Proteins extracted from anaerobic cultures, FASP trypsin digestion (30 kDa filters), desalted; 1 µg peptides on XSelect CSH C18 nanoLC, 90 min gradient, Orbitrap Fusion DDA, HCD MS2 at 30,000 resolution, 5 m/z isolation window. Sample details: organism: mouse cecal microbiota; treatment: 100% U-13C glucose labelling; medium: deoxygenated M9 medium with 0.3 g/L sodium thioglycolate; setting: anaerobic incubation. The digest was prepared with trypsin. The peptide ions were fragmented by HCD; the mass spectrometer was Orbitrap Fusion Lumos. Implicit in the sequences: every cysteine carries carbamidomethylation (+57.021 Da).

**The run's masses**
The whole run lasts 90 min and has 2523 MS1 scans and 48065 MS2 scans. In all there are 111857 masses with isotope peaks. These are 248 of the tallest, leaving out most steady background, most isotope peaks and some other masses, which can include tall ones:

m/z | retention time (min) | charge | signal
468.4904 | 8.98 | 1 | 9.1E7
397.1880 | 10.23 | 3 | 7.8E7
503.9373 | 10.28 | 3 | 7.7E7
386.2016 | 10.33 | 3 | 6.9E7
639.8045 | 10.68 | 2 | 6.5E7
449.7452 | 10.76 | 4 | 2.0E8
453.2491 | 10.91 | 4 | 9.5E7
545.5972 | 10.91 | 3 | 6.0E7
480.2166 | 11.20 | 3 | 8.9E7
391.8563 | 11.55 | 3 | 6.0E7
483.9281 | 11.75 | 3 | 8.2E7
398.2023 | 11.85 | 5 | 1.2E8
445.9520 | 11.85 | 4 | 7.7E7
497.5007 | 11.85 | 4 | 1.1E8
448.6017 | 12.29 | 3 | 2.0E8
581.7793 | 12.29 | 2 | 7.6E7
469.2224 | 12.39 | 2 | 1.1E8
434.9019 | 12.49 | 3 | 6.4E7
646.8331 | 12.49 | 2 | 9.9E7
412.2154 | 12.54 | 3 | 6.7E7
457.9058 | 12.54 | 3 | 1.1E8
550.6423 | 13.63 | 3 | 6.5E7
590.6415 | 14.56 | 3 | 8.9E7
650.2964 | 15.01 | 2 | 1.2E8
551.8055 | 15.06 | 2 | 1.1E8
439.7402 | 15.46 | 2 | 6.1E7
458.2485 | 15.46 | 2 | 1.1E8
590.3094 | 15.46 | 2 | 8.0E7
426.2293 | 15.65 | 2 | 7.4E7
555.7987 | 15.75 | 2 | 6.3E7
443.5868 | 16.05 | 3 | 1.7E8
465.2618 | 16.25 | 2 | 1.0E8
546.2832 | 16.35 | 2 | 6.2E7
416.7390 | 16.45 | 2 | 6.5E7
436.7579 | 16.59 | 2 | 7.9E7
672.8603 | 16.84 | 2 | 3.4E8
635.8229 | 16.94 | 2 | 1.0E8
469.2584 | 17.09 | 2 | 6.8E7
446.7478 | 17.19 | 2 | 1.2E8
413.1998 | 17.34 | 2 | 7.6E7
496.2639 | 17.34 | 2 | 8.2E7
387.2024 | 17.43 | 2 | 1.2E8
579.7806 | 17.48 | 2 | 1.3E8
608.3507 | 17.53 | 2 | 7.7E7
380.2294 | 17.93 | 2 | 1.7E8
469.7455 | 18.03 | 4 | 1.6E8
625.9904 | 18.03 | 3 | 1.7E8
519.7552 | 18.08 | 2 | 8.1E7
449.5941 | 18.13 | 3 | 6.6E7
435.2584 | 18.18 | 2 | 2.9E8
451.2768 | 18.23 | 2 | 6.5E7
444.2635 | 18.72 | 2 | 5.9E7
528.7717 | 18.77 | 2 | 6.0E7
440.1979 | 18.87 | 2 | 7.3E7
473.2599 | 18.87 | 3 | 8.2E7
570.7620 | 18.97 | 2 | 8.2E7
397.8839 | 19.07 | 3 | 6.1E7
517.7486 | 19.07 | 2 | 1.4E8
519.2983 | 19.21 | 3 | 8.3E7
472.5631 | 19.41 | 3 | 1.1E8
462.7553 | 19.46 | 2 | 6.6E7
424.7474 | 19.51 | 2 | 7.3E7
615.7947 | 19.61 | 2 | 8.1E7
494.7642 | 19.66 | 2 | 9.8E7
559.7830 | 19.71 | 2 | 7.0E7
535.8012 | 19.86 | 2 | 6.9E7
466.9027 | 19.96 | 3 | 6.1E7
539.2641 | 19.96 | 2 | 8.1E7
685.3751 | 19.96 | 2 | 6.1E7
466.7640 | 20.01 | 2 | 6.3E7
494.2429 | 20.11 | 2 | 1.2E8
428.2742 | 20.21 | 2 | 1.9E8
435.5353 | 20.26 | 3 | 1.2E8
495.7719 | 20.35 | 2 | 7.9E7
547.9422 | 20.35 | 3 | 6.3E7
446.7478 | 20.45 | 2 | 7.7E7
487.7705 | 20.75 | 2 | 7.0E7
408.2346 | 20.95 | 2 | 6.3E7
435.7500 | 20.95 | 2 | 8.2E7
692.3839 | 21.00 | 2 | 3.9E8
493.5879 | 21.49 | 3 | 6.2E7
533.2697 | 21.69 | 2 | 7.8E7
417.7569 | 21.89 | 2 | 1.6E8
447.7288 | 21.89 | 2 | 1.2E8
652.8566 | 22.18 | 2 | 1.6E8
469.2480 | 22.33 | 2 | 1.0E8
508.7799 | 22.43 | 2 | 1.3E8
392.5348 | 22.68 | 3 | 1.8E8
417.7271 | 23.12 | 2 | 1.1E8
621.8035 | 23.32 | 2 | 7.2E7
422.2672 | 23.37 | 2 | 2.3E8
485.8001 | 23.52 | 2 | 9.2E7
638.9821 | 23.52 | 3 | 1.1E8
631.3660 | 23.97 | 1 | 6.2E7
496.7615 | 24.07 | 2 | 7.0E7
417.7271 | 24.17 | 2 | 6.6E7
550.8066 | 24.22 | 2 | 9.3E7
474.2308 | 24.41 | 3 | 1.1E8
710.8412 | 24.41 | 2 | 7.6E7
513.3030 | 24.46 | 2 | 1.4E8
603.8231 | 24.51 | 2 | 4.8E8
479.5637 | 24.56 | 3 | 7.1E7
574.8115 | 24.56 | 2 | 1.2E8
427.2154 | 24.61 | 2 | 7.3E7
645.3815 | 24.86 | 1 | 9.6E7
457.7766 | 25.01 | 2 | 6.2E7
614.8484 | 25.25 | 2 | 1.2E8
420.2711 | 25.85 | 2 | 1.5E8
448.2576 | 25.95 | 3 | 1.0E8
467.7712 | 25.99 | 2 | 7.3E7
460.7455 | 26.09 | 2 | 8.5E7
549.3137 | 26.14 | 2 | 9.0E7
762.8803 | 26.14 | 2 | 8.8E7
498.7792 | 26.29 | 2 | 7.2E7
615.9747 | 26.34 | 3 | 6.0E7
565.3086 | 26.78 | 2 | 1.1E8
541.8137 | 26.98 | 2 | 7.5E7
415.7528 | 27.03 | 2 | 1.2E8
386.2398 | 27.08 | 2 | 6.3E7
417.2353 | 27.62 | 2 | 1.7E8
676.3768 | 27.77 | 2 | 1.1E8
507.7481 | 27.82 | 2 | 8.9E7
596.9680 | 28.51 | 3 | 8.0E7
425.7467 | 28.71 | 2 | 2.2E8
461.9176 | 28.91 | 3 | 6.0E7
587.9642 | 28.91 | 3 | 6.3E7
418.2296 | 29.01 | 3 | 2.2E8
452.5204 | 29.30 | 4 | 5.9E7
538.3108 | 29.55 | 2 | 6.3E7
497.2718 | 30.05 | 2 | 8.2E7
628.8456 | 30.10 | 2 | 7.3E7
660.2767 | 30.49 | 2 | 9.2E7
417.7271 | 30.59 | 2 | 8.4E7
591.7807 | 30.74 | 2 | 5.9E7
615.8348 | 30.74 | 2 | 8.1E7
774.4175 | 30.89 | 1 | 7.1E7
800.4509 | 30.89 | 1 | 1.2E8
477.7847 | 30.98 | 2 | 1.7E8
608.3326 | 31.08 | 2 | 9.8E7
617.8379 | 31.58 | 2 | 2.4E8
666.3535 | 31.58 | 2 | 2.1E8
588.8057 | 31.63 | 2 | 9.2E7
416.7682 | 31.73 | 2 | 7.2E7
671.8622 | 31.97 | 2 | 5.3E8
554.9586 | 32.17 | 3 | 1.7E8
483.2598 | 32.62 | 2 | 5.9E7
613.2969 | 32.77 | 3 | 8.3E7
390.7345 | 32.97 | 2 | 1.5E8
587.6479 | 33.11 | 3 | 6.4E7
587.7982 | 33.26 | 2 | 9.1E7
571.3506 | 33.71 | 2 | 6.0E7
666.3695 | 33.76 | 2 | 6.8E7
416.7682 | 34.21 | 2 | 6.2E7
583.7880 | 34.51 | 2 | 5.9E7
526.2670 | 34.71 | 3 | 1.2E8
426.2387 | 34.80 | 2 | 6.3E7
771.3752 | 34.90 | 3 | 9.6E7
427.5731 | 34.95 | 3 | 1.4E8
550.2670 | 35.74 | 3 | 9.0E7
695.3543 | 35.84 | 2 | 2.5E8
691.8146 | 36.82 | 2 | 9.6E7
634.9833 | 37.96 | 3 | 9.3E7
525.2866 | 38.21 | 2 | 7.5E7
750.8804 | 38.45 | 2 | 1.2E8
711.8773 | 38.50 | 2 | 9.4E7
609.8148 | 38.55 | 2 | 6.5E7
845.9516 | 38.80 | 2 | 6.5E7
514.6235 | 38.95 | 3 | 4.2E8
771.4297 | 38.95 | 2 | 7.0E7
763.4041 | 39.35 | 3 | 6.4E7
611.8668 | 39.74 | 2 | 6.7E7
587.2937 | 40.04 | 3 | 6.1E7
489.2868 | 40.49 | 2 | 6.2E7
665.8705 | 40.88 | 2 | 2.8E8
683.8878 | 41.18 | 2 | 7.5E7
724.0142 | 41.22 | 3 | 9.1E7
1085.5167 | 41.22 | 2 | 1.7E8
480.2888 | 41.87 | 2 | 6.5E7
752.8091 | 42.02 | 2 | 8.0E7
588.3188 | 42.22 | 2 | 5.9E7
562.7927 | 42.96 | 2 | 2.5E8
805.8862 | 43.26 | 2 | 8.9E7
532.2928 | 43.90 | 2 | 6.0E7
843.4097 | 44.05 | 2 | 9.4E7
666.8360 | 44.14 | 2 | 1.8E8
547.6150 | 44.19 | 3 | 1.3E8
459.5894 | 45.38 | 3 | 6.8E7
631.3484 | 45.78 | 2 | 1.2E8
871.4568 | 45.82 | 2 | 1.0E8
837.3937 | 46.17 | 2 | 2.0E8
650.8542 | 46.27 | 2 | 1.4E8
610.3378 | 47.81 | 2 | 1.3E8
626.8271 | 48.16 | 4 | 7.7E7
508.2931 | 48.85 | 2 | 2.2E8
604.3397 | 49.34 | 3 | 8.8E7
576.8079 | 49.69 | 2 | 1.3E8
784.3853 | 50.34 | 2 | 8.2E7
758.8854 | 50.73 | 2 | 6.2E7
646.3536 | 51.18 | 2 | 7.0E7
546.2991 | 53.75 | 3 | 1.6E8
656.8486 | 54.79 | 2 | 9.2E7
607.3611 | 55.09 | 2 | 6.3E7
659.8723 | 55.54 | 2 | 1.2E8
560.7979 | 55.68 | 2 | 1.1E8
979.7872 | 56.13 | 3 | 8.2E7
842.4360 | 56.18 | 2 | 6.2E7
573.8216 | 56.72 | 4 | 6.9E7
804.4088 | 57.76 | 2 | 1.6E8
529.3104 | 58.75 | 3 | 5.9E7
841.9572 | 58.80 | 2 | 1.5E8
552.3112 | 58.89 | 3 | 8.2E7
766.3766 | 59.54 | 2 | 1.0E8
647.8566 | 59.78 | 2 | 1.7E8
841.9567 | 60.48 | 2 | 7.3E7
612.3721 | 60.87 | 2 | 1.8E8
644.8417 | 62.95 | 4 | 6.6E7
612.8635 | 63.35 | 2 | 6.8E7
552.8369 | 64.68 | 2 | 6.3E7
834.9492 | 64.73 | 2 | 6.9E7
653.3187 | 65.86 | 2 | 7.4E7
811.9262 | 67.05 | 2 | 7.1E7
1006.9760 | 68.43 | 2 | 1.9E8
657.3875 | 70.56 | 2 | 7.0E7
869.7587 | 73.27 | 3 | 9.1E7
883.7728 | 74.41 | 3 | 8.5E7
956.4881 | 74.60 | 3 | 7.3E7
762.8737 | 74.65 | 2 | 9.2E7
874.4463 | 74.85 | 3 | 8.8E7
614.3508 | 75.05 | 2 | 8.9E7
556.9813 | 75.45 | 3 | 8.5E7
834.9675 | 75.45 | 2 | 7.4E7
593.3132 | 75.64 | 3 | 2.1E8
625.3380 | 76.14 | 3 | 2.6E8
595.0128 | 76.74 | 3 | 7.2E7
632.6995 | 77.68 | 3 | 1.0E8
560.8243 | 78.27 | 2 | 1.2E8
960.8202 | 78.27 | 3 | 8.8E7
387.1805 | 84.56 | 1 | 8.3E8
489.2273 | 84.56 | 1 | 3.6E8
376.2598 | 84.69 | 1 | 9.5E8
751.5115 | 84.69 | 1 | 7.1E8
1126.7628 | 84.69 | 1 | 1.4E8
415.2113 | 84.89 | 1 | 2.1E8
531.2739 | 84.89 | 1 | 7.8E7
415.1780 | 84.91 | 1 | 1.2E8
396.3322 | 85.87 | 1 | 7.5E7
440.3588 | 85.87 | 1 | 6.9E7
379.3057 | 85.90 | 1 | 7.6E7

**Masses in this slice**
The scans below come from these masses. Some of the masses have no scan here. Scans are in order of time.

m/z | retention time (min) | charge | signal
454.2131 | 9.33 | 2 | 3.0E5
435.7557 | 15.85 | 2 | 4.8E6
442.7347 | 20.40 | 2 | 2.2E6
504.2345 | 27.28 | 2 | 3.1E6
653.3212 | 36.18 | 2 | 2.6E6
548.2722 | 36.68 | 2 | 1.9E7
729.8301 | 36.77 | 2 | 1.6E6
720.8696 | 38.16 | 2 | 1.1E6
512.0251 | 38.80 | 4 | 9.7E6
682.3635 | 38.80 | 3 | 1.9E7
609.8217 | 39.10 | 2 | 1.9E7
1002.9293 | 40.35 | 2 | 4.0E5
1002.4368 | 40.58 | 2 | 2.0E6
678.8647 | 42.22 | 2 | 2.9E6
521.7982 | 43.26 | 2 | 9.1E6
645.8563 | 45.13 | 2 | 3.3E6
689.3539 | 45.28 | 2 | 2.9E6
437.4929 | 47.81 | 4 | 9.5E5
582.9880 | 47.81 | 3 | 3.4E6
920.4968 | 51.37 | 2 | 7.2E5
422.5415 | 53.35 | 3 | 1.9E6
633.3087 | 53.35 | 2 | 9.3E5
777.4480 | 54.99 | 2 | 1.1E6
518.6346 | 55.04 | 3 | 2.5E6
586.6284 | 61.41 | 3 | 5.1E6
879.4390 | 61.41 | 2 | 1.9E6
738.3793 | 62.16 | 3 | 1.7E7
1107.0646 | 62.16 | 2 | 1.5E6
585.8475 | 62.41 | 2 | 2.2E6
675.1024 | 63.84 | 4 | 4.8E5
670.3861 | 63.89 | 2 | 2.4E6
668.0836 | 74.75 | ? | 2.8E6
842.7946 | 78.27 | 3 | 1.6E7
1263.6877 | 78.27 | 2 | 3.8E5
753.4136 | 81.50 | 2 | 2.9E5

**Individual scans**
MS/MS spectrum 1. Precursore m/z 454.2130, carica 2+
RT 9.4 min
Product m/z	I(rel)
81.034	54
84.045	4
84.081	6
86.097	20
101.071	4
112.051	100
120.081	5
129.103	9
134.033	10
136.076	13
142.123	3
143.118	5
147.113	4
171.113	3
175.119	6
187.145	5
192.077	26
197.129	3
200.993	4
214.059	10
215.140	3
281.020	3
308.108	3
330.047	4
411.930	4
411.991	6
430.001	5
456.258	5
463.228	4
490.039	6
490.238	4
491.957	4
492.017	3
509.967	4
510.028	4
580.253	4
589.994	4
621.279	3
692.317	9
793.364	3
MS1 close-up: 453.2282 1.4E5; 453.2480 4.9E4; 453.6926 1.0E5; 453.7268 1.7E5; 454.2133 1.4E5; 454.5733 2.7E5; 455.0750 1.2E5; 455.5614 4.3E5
Best match: no peptide assigned

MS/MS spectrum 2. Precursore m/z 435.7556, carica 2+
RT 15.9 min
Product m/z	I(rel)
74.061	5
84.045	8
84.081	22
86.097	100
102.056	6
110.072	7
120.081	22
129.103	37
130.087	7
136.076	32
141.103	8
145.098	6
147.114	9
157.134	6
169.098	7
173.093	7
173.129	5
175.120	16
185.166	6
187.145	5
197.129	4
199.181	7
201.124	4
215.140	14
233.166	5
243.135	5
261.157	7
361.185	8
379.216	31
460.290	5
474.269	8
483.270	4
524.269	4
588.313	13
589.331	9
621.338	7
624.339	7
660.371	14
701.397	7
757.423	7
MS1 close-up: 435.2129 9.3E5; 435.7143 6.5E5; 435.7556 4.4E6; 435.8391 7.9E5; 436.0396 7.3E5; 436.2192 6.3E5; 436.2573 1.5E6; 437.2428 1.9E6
Best match: IPAELATR [90%]
Fragment matches: 74.061 [immonium T], 84.045 [immonium E-H2O], 86.097 [immonium L/I], 102.056 [immonium E], 175.120 [y1], 379.216 [y7^2], 460.290 [y4], 589.331 [y5], 660.371 [y6], 757.423 [y7]

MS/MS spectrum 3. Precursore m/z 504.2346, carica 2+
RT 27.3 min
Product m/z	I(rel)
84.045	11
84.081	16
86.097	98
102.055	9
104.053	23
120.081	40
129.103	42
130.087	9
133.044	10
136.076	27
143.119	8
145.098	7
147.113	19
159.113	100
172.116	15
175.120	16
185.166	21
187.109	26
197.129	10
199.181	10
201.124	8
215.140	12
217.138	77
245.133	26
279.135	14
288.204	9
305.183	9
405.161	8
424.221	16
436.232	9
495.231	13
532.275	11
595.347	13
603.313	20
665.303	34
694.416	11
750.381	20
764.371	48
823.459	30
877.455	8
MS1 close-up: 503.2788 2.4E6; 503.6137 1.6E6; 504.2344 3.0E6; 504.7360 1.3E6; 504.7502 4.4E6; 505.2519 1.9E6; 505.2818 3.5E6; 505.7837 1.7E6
Best match: CPFADELR [99%]
Fragment matches: 84.045 [immonium E-H2O], 86.097 [immonium L/I], 102.055 [immonium E], 120.081 [immonium F], 133.044 [a1], 175.120 [y1], 288.204 [y2], 405.161 [b3], 424.221 [y7^2], 495.231 [prec-H2O^2], 532.275 [y4], 603.313 [y5], 750.381 [y6]
Apparently also in the isolation window: MLVNDNFR, charge 2, m/z 504.75; its peaks: 245.133 [b2], 436.232 [y3], 665.303 [y5], 764.371 [y6], 877.455 [y7]

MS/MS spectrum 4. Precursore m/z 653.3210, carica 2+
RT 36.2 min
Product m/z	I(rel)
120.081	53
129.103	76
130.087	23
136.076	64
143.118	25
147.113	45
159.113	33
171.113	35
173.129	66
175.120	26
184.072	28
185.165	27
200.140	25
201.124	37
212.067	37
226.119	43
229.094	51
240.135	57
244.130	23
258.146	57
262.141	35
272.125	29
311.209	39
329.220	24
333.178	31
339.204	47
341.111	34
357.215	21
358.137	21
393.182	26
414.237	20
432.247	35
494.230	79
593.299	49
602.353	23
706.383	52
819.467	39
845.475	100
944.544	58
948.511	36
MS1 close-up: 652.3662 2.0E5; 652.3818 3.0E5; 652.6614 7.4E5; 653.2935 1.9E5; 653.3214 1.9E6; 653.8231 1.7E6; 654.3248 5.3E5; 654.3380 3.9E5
Best match: NNEELLVTMDK [99%]
Fragment matches: 129.103 [y1-H2O], 130.087 [y1-NH3], 147.113 [y1], 212.067 [b2-NH3], 229.094 [b2], 244.130 [y2-H2O], 262.141 [y2], 341.111 [b3-NH3], 358.137 [b3], 393.182 [y3], 494.230 [y4], 593.299 [y5], 706.383 [y6], 819.467 [y7], 948.511 [y8]

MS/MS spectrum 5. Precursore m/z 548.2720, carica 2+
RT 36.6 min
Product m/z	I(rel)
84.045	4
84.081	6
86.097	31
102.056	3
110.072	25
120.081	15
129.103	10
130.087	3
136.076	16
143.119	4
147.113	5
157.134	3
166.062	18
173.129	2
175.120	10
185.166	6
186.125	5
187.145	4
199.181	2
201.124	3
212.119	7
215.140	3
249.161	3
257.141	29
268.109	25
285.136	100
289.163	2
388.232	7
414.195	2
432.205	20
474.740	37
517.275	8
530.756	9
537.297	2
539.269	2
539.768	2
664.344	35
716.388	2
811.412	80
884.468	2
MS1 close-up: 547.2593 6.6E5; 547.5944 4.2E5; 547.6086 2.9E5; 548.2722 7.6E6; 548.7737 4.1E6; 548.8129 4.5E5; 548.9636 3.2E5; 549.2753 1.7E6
Best match: FHFFEVNR [99%]
Fragment matches: 84.045 [immonium E-H2O], 102.056 [immonium E], 110.072 [immonium H], 120.081 [immonium F], 175.120 [y1], 257.141 [a2], 285.136 [b2], 289.163 [y2], 388.232 [y3], 414.195 [b3-H2O], 432.205 [b3], 474.740 [y7^2], 517.275 [y4], 539.269 [prec-H2O^2], 539.768 [prec-H2O^2 isotope], 664.344 [y5], 811.412 [y6]

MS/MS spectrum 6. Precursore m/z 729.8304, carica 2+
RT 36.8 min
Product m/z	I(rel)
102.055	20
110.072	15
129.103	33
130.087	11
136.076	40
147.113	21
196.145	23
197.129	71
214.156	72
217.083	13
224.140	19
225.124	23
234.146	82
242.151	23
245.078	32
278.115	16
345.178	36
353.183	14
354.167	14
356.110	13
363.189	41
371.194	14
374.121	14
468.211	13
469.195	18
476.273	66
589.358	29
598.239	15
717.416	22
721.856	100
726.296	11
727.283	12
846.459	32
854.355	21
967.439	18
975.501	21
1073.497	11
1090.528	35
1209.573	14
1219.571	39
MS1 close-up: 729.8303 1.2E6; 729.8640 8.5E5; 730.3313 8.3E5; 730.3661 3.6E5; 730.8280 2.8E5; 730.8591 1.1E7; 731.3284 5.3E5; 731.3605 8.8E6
Best match: YNMGNSLMVACAK [60%]
Fragment matches: 129.103 [y1-H2O], 130.087 [y1-NH3], 136.076 [immonium Y], 147.113 [y1], 278.115 [b2]

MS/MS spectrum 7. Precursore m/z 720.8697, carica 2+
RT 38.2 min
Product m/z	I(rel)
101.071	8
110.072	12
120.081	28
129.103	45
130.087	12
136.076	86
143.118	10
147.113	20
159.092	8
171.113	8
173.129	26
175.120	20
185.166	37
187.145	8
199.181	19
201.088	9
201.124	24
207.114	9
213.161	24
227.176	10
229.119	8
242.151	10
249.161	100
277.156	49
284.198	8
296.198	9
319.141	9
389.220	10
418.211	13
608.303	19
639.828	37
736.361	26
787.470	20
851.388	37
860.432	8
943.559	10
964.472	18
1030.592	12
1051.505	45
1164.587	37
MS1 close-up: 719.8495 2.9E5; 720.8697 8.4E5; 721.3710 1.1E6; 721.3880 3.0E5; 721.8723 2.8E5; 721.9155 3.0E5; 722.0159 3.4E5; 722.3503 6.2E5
Best match: YILSLDQGTTSSR [95%]
Fragment matches: 101.071 [immonium Q], 136.076 [immonium Y], 173.129 [internal-LS-CO], 175.120 [y1], 199.181 [internal-IL-CO], 201.124 [internal-LS], 227.176 [internal-IL], 229.119 [internal-LD], 249.161 [a2], 277.156 [b2], 608.303 [y6], 736.361 [y7], 851.388 [y8], 964.472 [y9], 1051.505 [y10], 1164.587 [y11]

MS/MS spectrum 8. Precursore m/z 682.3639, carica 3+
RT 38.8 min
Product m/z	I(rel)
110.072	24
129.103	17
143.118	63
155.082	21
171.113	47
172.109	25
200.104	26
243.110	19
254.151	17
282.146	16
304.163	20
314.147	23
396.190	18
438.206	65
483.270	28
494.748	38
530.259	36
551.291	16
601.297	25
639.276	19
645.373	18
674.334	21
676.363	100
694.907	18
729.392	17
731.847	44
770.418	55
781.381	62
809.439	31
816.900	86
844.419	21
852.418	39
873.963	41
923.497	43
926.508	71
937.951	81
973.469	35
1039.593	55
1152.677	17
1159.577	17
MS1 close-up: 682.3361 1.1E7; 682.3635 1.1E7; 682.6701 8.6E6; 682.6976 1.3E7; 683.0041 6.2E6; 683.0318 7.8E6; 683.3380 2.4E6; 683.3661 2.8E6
Best match: QAVENDVHILGVSSLAAGHK [99%]
Fragment matches: 110.072 [immonium H], 129.103 [y1-H2O], 143.118 [internal-AV-CO], 171.113 [internal-AV], 172.109 [a2], 200.104 [b2], 282.146 [b3-NH3], 438.206 [b8-H2O^2], 483.270 [y5], 494.748 [b9-H2O^2], 551.291 [b10-H2O^2], 639.276 [b6-H2O], 645.373 [y13^2], 676.363 [prec-H2O^3], 694.907 [y14^2], 770.418 [y8], 809.439 [y16^2], 873.963 [y17^2], 923.497 [y18^2], 926.508 [y10], 1039.593 [y11], 1152.677 [y12], 1159.577 [b11-NH3]

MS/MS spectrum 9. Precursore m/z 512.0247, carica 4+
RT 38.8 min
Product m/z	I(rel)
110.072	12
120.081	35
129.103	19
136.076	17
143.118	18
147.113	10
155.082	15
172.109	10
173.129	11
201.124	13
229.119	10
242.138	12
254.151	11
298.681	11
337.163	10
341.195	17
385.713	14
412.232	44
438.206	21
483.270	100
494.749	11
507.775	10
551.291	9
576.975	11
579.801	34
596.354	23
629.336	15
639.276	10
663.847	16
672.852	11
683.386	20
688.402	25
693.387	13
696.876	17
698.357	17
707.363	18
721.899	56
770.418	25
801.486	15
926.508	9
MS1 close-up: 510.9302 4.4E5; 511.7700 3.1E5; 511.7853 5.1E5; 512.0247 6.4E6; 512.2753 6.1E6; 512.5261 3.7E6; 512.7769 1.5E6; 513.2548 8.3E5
Same neutral mass as scan 8, in a different charge state and at about the same time. Shared peaks include scan 8's y5, y8 and y10.
Best match: QAVENDVHILGVSSLAAGHK [90%]
Fragment matches: 110.072 [immonium H], 129.103 [y1-H2O], 147.113 [y1], 172.109 [a2], 173.129 [internal-SL-CO], 201.124 [internal-SL], 229.119 [internal-VE], 242.138 [y5^2], 298.681 [y6^2], 337.163 [internal-AAGH], 341.195 [y3], 385.713 [y8^2], 412.232 [y4], 438.206 [b8-H2O^2], 483.270 [y5], 494.749 [b9-H2O^2], 507.775 [prec-NH3^4], 551.291 [b10-H2O^2], 579.801 [b11-H2O^2], 596.354 [y6], 629.336 [b12-H2O^2], 639.276 [b6-H2O], 672.852 [b13-H2O^2], 683.386 [y7], 770.418 [y8], 926.508 [y10]

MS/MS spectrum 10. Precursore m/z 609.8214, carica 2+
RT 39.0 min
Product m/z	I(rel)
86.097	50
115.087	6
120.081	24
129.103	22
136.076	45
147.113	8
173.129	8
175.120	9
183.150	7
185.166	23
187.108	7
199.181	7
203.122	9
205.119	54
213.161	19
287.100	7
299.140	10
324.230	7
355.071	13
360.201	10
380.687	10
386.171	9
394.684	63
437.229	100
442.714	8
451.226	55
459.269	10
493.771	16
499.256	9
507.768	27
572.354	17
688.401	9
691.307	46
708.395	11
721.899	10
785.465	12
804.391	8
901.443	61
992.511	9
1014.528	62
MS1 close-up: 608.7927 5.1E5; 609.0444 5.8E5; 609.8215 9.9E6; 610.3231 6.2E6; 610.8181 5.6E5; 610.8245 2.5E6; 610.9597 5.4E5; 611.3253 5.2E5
Best match: FGDKENPLLVS [70%]
Fragment matches: 86.097 [immonium L/I], 120.081 [immonium F], 185.166 [internal-LV-CO], 187.108 [y2-H2O], 205.119 [y2], 213.161 [internal-LV], 324.230 [internal-PLL], 386.171 [b7-NH3^2], 394.684 [b7^2], 442.714 [b8-NH3^2], 451.226 [b8^2], 499.256 [b9-NH3^2], 507.768 [b9^2], 691.307 [b6], 901.443 [b8], 1014.528 [b9]

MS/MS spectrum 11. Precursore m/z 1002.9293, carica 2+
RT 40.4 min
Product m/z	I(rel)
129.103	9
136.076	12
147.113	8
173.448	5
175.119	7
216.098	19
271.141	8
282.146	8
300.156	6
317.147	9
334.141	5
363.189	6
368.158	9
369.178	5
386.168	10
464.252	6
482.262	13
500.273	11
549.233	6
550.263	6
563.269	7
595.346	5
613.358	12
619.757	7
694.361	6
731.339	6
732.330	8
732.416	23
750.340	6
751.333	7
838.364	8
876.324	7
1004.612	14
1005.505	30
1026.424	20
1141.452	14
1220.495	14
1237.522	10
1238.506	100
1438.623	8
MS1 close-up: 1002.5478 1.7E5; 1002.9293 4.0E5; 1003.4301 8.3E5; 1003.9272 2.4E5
Best match: TNTSYSLPN[+0.9840]GMSGMAESEK [99%]
Fragment matches: 129.103 [y1-H2O], 136.076 [immonium Y], 147.113 [y1], 216.098 [b2], 317.147 [b3], 363.189 [y3], 386.168 [b4-H2O], 549.233 [b5-H2O], 563.269 [y5], 619.757 [y12^2], 751.333 [y7], 838.364 [y8], 1026.424 [y10], 1141.452 [y11], 1220.495 [y12-H2O], 1238.506 [y12], 1438.623 [y14]

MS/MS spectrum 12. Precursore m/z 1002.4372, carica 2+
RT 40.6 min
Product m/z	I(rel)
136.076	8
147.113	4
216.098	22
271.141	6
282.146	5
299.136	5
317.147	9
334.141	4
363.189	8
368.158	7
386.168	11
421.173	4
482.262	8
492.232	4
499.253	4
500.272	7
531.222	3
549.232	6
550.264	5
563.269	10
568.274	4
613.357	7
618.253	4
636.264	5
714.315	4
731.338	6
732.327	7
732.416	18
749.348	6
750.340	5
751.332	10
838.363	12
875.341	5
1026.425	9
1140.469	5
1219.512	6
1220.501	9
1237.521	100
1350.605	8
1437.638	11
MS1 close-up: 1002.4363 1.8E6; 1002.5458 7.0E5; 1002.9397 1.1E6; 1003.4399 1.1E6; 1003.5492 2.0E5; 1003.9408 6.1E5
Against scan 11, the neutral mass is about 0.98 Da lighter. Shared peaks include scan 11's b2, b3, y1, y3, y5, y7, y8 and y10. Moved by the same mass: that scan's y11 to 1140.469, y12 to 1237.521, y14 to 1437.638.
Best match: TNTSYSLPNGMSGMAESEK [99%]
Fragment matches: 136.076 [immonium Y], 147.113 [y1], 216.098 [b2], 299.136 [b3-H2O], 317.147 [b3], 363.189 [y3], 386.168 [b4-H2O], 492.232 [y4], 549.232 [b5-H2O], 563.269 [y5], 636.264 [b6-H2O], 749.348 [b7-H2O], 750.340 [b7-NH3], 751.332 [y7], 838.363 [y8], 1026.425 [y10], 1140.469 [y11], 1219.512 [y12-H2O], 1220.501 [y12-NH3], 1237.521 [y12], 1350.605 [y13], 1437.638 [y14]

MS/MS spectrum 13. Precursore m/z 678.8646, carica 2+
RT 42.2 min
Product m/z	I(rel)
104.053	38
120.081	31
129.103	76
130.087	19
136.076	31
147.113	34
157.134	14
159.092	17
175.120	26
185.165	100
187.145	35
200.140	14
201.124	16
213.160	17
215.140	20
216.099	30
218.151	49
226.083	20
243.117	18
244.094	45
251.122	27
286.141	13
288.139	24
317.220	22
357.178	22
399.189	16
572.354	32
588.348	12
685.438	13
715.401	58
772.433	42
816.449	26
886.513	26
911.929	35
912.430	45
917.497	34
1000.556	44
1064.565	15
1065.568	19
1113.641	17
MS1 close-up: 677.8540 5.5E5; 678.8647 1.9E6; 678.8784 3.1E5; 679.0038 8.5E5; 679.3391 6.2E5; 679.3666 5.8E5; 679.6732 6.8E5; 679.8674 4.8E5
Best match: NELNSNLGLNIR [99%]
Fragment matches: 175.120 [y1], 216.099 [a2], 226.083 [b2-H2O], 244.094 [b2], 357.178 [b3], 572.354 [y5], 685.438 [y6], 886.513 [y8], 1000.556 [y9], 1113.641 [y10]

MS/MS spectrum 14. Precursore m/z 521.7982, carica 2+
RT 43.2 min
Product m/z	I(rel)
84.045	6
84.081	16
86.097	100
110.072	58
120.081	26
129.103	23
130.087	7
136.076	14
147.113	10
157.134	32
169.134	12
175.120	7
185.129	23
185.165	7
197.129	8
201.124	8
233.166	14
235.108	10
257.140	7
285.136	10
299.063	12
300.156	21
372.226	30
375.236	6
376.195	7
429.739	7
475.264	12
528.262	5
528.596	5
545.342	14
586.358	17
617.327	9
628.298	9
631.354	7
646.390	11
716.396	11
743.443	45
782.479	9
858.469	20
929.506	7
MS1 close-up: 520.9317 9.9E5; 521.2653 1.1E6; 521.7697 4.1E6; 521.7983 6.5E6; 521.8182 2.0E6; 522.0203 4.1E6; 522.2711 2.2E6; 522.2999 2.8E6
Best match: LADPTGLLSR [99%]
Fragment matches: 86.097 [immonium L/I], 157.134 [a2], 175.120 [y1], 185.129 [b2], 201.124 [internal-LS], 300.156 [b3], 372.226 [y7^2], 375.236 [y3], 429.739 [y8^2], 545.342 [y5], 646.390 [y6], 743.443 [y7], 858.469 [y8], 929.506 [y9]

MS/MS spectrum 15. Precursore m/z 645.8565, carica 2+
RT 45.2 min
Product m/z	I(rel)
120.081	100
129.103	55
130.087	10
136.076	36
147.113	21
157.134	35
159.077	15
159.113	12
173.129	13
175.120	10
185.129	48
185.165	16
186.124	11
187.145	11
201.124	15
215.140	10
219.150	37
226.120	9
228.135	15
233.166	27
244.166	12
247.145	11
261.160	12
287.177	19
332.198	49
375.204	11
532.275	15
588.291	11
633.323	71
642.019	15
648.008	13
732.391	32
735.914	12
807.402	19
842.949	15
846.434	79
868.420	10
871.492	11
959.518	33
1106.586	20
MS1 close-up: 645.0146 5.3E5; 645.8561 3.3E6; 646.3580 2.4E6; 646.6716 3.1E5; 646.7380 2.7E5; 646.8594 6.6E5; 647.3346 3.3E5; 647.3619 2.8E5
Best match: IAFLNVTADQAK [99%]
Fragment matches: 120.081 [immonium F], 129.103 [y1-H2O], 130.087 [y1-NH3], 147.113 [y1], 157.134 [a2], 185.129 [b2], 201.124 [y2-NH3], 228.135 [internal-LN], 233.166 [internal-FL-CO], 261.160 [internal-FL], 332.198 [b3], 375.204 [internal-FLN], 532.275 [y5], 633.323 [y6], 732.391 [y7], 846.434 [y8], 959.518 [y9], 1106.586 [y10]

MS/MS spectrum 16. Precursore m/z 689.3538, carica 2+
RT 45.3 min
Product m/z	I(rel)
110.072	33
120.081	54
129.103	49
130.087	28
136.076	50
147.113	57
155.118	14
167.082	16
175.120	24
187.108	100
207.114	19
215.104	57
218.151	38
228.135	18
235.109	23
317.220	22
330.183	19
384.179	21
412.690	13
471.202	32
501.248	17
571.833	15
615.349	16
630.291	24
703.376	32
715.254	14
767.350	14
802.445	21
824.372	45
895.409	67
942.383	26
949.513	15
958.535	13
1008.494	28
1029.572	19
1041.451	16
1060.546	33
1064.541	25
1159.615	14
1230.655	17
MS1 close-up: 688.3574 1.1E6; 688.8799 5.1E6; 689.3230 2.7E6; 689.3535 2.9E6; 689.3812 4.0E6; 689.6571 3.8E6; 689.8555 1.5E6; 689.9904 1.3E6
Best match: unidentified
Some peaks fit a peptide that may have been co-isolated: FSLAQIREDVAK, charge 2, m/z 688.88; its peaks: 147.113 [y1], 218.151 [y2], 235.109 [b2], 317.220 [y3], 958.535 [y8], 1029.572 [y9], 1060.546 [b9], 1159.615 [b10], 1230.655 [b11]

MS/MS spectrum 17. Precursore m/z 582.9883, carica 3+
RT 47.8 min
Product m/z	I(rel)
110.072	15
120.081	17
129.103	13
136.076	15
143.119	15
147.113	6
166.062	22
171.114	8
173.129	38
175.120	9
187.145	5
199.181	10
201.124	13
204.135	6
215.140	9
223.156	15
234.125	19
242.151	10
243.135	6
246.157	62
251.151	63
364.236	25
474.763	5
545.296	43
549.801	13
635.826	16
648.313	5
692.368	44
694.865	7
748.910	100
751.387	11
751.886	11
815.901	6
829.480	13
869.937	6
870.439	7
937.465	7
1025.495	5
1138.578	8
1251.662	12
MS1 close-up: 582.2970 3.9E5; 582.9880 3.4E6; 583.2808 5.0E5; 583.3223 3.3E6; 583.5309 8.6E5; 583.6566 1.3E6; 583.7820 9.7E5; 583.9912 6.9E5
Best match: IHLLGDIERIPEDAR [90%]
Fragment matches: 110.072 [immonium H], 143.119 [internal-LG-CO], 171.114 [internal-LG], 175.120 [y1], 215.140 [internal-IE-CO], 223.156 [a2], 243.135 [internal-IE], 246.157 [y2], 251.151 [b2], 364.236 [b3], 545.296 [y14^3], 549.801 [y9^2], 635.826 [y11^2], 692.368 [y12^2], 748.910 [y13^2]

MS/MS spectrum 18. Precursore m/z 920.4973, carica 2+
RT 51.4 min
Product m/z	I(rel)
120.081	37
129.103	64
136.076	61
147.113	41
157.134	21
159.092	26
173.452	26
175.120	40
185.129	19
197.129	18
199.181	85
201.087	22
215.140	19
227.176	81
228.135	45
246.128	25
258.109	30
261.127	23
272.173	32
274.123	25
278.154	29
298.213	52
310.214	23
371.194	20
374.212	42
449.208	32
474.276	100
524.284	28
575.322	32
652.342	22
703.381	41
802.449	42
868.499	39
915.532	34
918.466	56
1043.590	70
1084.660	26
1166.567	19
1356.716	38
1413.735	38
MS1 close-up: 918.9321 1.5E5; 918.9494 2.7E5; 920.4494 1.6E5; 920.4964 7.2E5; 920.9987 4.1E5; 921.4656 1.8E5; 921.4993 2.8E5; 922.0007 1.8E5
Best match: LLAEGPSEGALVQTPVMK [99%]
Fragment matches: 129.103 [y1-H2O], 147.113 [y1], 157.134 [internal-LA-CO], 185.129 [internal-LA], 197.129 [internal-PV], 199.181 [a2], 201.087 [internal-AE], 227.176 [b2], 228.135 [internal-VQ], 258.109 [internal-AEG], 261.127 [y2-NH3], 278.154 [y2], 298.213 [b3], 371.194 [internal-LAEG], 474.276 [y4], 575.322 [y5], 703.381 [y6], 802.449 [y7], 915.532 [y8], 1043.590 [y10], 1356.716 [y13], 1413.735 [y14]

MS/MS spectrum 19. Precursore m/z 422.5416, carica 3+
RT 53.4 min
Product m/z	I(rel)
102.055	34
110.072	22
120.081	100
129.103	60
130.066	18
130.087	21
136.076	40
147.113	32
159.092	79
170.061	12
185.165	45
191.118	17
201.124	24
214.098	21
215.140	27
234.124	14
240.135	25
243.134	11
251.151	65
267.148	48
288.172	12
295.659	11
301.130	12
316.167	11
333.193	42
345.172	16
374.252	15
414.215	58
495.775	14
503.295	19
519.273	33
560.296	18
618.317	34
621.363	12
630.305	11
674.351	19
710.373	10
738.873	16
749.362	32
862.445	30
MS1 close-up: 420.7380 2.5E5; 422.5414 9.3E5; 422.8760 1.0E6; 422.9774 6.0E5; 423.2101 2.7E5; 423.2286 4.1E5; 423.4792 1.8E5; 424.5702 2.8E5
Best match: LHYFGEWWK [95%]
Fragment matches: 102.055 [immonium E], 110.072 [immonium H], 120.081 [immonium F], 129.103 [y1-H2O], 130.087 [y1-NH3], 136.076 [immonium Y], 147.113 [y1], 159.092 [immonium W], 251.151 [b2], 301.130 [internal-HY], 316.167 [y2-NH3], 333.193 [y2], 414.215 [b3], 519.273 [y3], 630.305 [y4-H2O]

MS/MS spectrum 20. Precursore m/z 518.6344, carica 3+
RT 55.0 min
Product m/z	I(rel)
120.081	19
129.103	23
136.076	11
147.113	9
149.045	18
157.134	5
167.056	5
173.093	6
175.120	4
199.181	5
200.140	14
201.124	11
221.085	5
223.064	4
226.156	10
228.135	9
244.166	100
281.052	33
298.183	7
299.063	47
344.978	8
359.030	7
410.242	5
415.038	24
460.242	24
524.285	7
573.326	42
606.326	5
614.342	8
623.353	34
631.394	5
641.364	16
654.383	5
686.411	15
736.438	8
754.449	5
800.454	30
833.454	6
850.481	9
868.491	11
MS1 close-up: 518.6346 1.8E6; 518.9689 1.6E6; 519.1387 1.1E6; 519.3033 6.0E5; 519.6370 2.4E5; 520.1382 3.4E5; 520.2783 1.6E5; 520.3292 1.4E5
Best match: EAVKNVLNILTDPK [99%]
Fragment matches: 129.103 [y1-H2O], 147.113 [y1], 173.093 [a2], 200.140 [internal-LN-CO], 226.156 [y2-H2O], 228.135 [internal-LN], 244.166 [y2], 410.242 [b4-H2O], 460.242 [y4], 524.285 [b5-H2O], 573.326 [y5], 623.353 [b6-H2O], 641.364 [b6], 686.411 [y6], 736.438 [b7-H2O], 754.449 [b7], 800.454 [y7], 850.481 [b8-H2O], 868.491 [b8]

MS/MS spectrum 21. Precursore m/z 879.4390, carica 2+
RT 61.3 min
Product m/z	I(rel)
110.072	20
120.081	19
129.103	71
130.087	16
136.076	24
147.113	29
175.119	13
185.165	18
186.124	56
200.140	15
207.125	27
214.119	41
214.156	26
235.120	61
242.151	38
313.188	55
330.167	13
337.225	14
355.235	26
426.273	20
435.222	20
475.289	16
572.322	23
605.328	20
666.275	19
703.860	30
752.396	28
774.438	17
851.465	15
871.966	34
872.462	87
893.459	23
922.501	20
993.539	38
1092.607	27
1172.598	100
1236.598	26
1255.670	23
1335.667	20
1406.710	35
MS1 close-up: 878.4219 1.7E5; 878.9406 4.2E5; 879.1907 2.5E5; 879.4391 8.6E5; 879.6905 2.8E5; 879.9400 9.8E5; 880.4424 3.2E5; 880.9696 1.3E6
Best match: DDGSKYVAAVFGLSGSGK [99%]
Fragment matches: 120.081 [immonium F], 129.103 [y1-H2O], 130.087 [y1-NH3], 136.076 [immonium Y], 147.113 [y1], 186.124 [y2-H2O], 242.151 [internal-VAA], 435.222 [y5], 605.328 [y7], 666.275 [b6], 752.396 [y8], 851.465 [y9], 922.501 [y10], 993.539 [y11], 1092.607 [y12], 1255.670 [y13]

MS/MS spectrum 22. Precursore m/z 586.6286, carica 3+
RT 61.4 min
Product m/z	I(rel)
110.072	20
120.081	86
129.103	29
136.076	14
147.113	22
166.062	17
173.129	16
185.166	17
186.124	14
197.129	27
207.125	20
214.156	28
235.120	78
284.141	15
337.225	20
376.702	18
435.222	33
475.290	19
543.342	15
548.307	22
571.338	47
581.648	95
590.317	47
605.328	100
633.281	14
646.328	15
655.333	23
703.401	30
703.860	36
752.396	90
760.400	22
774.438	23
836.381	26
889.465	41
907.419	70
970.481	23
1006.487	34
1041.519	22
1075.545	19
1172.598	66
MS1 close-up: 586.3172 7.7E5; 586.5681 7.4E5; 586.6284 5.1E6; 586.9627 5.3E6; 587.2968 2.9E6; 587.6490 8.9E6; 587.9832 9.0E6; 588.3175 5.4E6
The same neutral mass as scan 21, at another charge and at about the same time. The peaks in common include scan 21's y1, y5, y7 and y8.
Best match: DDGSKYVAAVFGLSGSGK [90%]
Fragment matches: 120.081 [immonium F], 129.103 [y1-H2O], 136.076 [immonium Y], 147.113 [y1], 186.124 [y2-H2O], 376.702 [y8^2], 435.222 [y5], 548.307 [y6], 605.328 [y7], 752.396 [y8], 836.381 [b8], 907.419 [b9], 1006.487 [b10]

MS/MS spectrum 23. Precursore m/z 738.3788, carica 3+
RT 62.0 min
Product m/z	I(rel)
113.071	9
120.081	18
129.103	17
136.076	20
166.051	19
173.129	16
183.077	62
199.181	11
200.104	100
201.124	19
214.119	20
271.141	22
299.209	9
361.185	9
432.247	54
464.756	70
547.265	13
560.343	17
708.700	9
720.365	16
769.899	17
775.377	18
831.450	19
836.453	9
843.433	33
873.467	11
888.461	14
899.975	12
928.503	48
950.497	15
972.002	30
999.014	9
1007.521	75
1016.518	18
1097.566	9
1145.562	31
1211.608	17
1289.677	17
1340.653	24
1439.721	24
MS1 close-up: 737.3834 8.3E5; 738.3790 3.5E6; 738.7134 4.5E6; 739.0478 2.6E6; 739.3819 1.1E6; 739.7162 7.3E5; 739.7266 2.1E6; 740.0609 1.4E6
Best match: AQAGSIFVVENFNFEKPSTK [99%]
Fragment matches: 120.081 [immonium F], 129.103 [y1-H2O], 173.129 [internal-SI-CO], 183.077 [b2-NH3], 200.104 [b2], 201.124 [internal-SI], 271.141 [b3], 432.247 [y4], 560.343 [y5], 720.365 [y12^2], 769.899 [y13^2], 836.453 [y7], 843.433 [y14^2], 899.975 [y15^2], 950.497 [y8], 972.002 [y17^2], 999.014 [y18-NH3^2], 1007.521 [y18^2], 1097.566 [y9], 1211.608 [y10], 1340.653 [y11], 1439.721 [y12]

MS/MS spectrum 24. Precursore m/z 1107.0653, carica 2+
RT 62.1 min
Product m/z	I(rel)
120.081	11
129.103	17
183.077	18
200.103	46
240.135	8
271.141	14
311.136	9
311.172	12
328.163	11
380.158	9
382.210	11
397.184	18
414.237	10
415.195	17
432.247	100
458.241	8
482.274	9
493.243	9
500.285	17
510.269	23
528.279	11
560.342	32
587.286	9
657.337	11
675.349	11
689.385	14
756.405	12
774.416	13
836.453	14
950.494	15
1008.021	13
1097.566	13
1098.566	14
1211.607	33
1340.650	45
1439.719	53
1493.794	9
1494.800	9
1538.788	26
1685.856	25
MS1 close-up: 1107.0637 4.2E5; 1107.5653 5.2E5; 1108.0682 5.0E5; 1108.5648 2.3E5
The same neutral mass as scan 23, in a different charge state and at about the same time. Shared peaks include scan 23's y4, y5, y7, y8, y9, y10, y11 and y12.
Best match: AQAGSIFVVENFNFEKPSTK [99%]
Fragment matches: 120.081 [immonium F], 129.103 [y1-H2O], 183.077 [b2-NH3], 200.103 [b2], 271.141 [b3], 311.136 [b4-NH3], 328.163 [b4], 397.184 [b5-H2O], 414.237 [y4-H2O], 415.195 [b5], 432.247 [y4], 500.285 [a6], 510.269 [b6-H2O], 528.279 [b6], 560.342 [y5], 657.337 [b7-H2O], 675.349 [b7], 689.385 [y6], 756.405 [b8-H2O], 774.416 [b8], 836.453 [y7], 950.494 [y8], 1097.566 [y9], 1098.566 [y9 isotope], 1211.607 [y10], 1340.650 [y11], 1439.719 [y12], 1538.788 [y13], 1685.856 [y14]

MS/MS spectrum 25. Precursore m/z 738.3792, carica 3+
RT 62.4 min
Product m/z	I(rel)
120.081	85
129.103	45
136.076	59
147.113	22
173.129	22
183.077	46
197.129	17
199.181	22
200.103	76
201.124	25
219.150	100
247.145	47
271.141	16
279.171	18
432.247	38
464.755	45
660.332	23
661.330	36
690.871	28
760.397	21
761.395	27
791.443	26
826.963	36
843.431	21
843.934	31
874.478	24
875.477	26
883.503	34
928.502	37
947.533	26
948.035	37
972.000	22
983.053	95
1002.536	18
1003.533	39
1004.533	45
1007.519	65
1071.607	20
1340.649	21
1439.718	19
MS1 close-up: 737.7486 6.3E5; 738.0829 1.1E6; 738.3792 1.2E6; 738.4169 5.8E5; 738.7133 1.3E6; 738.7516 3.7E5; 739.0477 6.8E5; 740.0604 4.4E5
Same neutral mass as scan 24, at another charge and at about the same time. Shared peaks include that scan's b2, b3, y4, y11 and y12.
Best match: AQAGSIFVVENFNFEKPSTK [90%]
Fragment matches: 120.081 [immonium F], 129.103 [y1-H2O], 147.113 [y1], 183.077 [b2-NH3], 200.103 [b2], 271.141 [b3], 432.247 [y4], 843.431 [y14^2], 843.934 [y14^2 isotope], 972.000 [y17^2], 1002.536 [b10], 1007.519 [y18^2], 1340.649 [y11], 1439.718 [y12]

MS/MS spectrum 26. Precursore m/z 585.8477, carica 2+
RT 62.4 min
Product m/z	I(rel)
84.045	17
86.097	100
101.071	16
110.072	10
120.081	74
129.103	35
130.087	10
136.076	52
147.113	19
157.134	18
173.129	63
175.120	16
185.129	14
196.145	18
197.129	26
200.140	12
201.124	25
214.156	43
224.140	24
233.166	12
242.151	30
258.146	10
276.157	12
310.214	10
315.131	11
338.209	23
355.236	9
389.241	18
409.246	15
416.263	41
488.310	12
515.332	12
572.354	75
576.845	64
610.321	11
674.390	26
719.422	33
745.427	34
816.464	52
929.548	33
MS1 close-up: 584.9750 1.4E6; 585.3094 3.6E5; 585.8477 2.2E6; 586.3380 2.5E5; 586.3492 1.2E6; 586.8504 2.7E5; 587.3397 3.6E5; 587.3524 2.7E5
Best match: QLIAAWVLEK [99%]
Fragment matches: 84.045 [immonium E-H2O], 86.097 [immonium L/I], 101.071 [a1], 129.103 [y1-H2O], 130.087 [y1-NH3], 147.113 [y1], 157.134 [internal-IA-CO], 185.129 [internal-IA], 214.156 [a2], 224.140 [b2-H2O], 242.151 [b2], 258.146 [y2-H2O], 276.157 [y2], 338.209 [b3-NH3], 355.236 [b3], 389.241 [y3], 409.246 [b4-NH3], 488.310 [y4], 576.845 [prec-H2O^2], 674.390 [y5], 745.427 [y6], 816.464 [y7], 929.548 [y8]
Apparently also in the isolation window: TVGEQLYNQFGVGLAR, charge 3, m/z 584.64; its peaks: 175.120 [y1], 201.124 [b2], 416.263 [y4], 515.332 [y5], 572.354 [y6], 719.422 [y7]

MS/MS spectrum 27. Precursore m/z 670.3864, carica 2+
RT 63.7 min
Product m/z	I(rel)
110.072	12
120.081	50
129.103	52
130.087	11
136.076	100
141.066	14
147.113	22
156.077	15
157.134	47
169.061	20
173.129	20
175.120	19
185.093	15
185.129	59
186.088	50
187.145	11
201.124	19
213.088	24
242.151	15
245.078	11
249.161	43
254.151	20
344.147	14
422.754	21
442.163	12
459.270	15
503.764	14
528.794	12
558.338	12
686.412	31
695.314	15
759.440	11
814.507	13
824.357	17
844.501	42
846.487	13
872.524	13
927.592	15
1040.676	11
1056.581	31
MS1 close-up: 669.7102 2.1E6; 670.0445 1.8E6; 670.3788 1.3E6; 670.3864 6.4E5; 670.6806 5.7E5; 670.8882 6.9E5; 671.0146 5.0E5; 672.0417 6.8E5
Best match: LAVPDPMVTVGLK [90%]
Fragment matches: 129.103 [y1-H2O], 130.087 [y1-NH3], 147.113 [y1], 157.134 [a2], 185.129 [b2], 422.754 [y8^2], 528.794 [y10^2], 844.501 [y8], 1056.581 [y10]

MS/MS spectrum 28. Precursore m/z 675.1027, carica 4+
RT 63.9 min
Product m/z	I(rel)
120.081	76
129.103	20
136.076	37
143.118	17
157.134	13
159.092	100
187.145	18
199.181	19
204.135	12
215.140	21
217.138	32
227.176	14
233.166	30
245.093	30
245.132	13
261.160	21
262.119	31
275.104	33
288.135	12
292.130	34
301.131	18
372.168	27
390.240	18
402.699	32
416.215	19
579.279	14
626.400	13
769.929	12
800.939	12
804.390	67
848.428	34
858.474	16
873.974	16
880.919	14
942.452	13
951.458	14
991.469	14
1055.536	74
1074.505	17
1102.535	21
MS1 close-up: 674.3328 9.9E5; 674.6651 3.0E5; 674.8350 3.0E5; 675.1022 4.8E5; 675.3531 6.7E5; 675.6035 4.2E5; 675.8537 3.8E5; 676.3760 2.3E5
Best match: TRDQLTLDKIGYLTQFPQYPDGK [50%]; or TRDQLTLEKIGYLSQFPQYPDGK [10%]
The fragments do not clearly separate these candidates.
Fragment matches for the leading candidate: 120.081 [immonium F], 129.103 [y1-H2O], 136.076 [immonium Y], 204.135 [y2], 402.699 [y7^2], 416.215 [y4], 579.279 [y5], 800.939 [b14-H2O^2], 804.390 [y7], 873.974 [b15^2], 951.458 [y8]

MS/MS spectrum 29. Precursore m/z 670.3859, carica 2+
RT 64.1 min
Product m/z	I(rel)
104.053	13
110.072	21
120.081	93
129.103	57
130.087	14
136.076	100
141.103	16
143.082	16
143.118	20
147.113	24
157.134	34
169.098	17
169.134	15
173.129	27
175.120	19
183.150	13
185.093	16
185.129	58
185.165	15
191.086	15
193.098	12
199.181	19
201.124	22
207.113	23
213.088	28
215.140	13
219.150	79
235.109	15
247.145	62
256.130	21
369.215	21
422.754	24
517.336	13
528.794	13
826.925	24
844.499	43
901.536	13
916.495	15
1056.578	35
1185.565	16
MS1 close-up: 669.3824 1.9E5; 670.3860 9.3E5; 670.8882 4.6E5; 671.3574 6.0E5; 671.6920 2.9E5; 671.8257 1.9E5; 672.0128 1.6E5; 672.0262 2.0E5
Same precursor as scan 27 and at about the same time. The peaks in common include scan 27's b2, y1, y8, y8^2, y10 and y10^2.
Best match: LAVPDPMVTVGLK [90%]
Fragment matches: 104.053 [immonium M], 129.103 [y1-H2O], 130.087 [y1-NH3], 147.113 [y1], 157.134 [a2], 185.129 [b2], 422.754 [y8^2], 517.336 [y5], 528.794 [y10^2], 844.499 [y8], 1056.578 [y10]

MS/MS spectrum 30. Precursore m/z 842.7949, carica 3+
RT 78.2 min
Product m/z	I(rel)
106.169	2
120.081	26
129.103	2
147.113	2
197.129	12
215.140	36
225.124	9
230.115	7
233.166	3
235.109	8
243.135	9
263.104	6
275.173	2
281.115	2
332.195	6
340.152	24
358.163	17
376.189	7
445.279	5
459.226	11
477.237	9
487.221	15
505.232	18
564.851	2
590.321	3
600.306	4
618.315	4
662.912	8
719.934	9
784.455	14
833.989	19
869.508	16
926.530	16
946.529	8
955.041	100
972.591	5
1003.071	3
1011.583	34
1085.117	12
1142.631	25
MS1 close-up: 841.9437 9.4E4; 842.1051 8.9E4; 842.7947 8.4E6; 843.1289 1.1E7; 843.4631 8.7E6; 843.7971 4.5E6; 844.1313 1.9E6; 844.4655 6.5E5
Best match: EIDFLGNAVENPVRPFVAILGGAK [99%]
Fragment matches: 120.081 [immonium F], 129.103 [y1-H2O], 147.113 [y1], 197.129 [internal-PV], 215.140 [a2], 225.124 [b2-H2O], 235.109 [internal-DF-CO], 243.135 [b2], 263.104 [internal-DF], 275.173 [y3], 332.195 [y4], 340.152 [b3-H2O], 358.163 [b3], 376.189 [internal-IDF], 445.279 [y5], 477.237 [a4], 487.221 [b4-H2O], 505.232 [b4], 564.851 [y11^2], 590.321 [a5], 600.306 [b5-H2O], 618.315 [b5], 662.912 [y13^2], 719.934 [y14^2], 784.455 [y15^2], 833.989 [y16^2], 869.508 [y17^2], 926.530 [y18^2], 946.529 [y19-NH3^2], 955.041 [y19^2], 972.591 [y10], 1003.071 [y20-NH3^2], 1011.583 [y20^2], 1085.117 [y21^2], 1142.631 [y22^2]

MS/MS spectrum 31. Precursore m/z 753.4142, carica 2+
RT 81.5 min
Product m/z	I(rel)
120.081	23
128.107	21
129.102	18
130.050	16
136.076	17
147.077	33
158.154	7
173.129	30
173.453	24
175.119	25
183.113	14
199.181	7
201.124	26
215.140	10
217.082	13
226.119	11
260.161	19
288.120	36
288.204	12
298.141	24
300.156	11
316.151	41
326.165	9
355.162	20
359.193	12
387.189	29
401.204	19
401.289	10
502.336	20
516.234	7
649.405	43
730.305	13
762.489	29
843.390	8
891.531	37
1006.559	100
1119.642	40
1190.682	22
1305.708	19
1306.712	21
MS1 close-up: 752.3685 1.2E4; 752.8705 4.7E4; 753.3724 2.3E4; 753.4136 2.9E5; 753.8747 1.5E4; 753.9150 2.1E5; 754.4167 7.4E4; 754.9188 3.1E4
Best match: VTDALDEIFTLLR [99%]
Fragment matches: 120.081 [immonium F], 173.129 [a2], 175.119 [y1], 183.113 [b2-H2O], 201.124 [b2], 215.140 [internal-TL], 217.082 [internal-TD], 288.120 [internal-TDA], 288.204 [y2], 298.141 [b3-H2O], 300.156 [internal-DAL], 316.151 [b3], 359.193 [a4], 387.189 [b4], 401.204 [internal-TDAL], 401.289 [y3], 502.336 [y4], 649.405 [y5], 762.489 [y6], 891.531 [y7], 1006.559 [y8], 1119.642 [y9], 1190.682 [y10], 1305.708 [y11], 1306.712 [y11 isotope]

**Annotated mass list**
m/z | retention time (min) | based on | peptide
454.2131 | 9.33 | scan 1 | unknown
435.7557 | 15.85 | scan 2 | IPAELATR
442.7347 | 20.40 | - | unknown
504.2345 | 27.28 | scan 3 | CPFADELR
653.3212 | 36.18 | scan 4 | NNEELLVTMDK
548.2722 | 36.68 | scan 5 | FHFFEVNR
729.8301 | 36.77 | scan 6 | YNMGNSLMVACAK (uncertain)
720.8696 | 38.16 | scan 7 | YILSLDQGTTSSR
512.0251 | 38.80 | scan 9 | QAVENDVHILGVSSLAAGHK
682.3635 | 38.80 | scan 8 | QAVENDVHILGVSSLAAGHK
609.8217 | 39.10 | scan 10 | FGDKENPLLVS (uncertain)
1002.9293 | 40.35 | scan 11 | TNTSYSLPN[+0.9840]GMSGMAESEK
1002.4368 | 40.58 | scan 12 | TNTSYSLPNGMSGMAESEK
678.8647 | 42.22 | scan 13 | NELNSNLGLNIR
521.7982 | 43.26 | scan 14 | LADPTGLLSR
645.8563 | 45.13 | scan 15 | IAFLNVTADQAK
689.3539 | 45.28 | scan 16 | unknown
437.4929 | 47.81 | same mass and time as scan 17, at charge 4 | IHLLGDIERIPEDAR
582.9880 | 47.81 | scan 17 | IHLLGDIERIPEDAR
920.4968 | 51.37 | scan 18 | LLAEGPSEGALVQTPVMK
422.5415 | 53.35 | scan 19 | LHYFGEWWK
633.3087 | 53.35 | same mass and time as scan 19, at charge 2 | LHYFGEWWK
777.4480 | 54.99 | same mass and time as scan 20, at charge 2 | EAVKNVLNILTDPK
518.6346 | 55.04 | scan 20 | EAVKNVLNILTDPK
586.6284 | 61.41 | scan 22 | DDGSKYVAAVFGLSGSGK
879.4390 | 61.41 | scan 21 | DDGSKYVAAVFGLSGSGK
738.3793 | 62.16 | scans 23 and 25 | AQAGSIFVVENFNFEKPSTK
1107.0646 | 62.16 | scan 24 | AQAGSIFVVENFNFEKPSTK
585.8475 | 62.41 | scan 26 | QLIAAWVLEK
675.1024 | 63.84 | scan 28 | TRDQLTLDKIGYLTQFPQYPDGK (only a guess)
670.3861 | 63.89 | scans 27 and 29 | LAVPDPMVTVGLK
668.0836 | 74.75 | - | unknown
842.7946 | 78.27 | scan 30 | EIDFLGNAVENPVRPFVAILGGAK
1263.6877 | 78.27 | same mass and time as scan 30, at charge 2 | EIDFLGNAVENPVRPFVAILGGAK
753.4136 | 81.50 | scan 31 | VTDALDEIFTLLR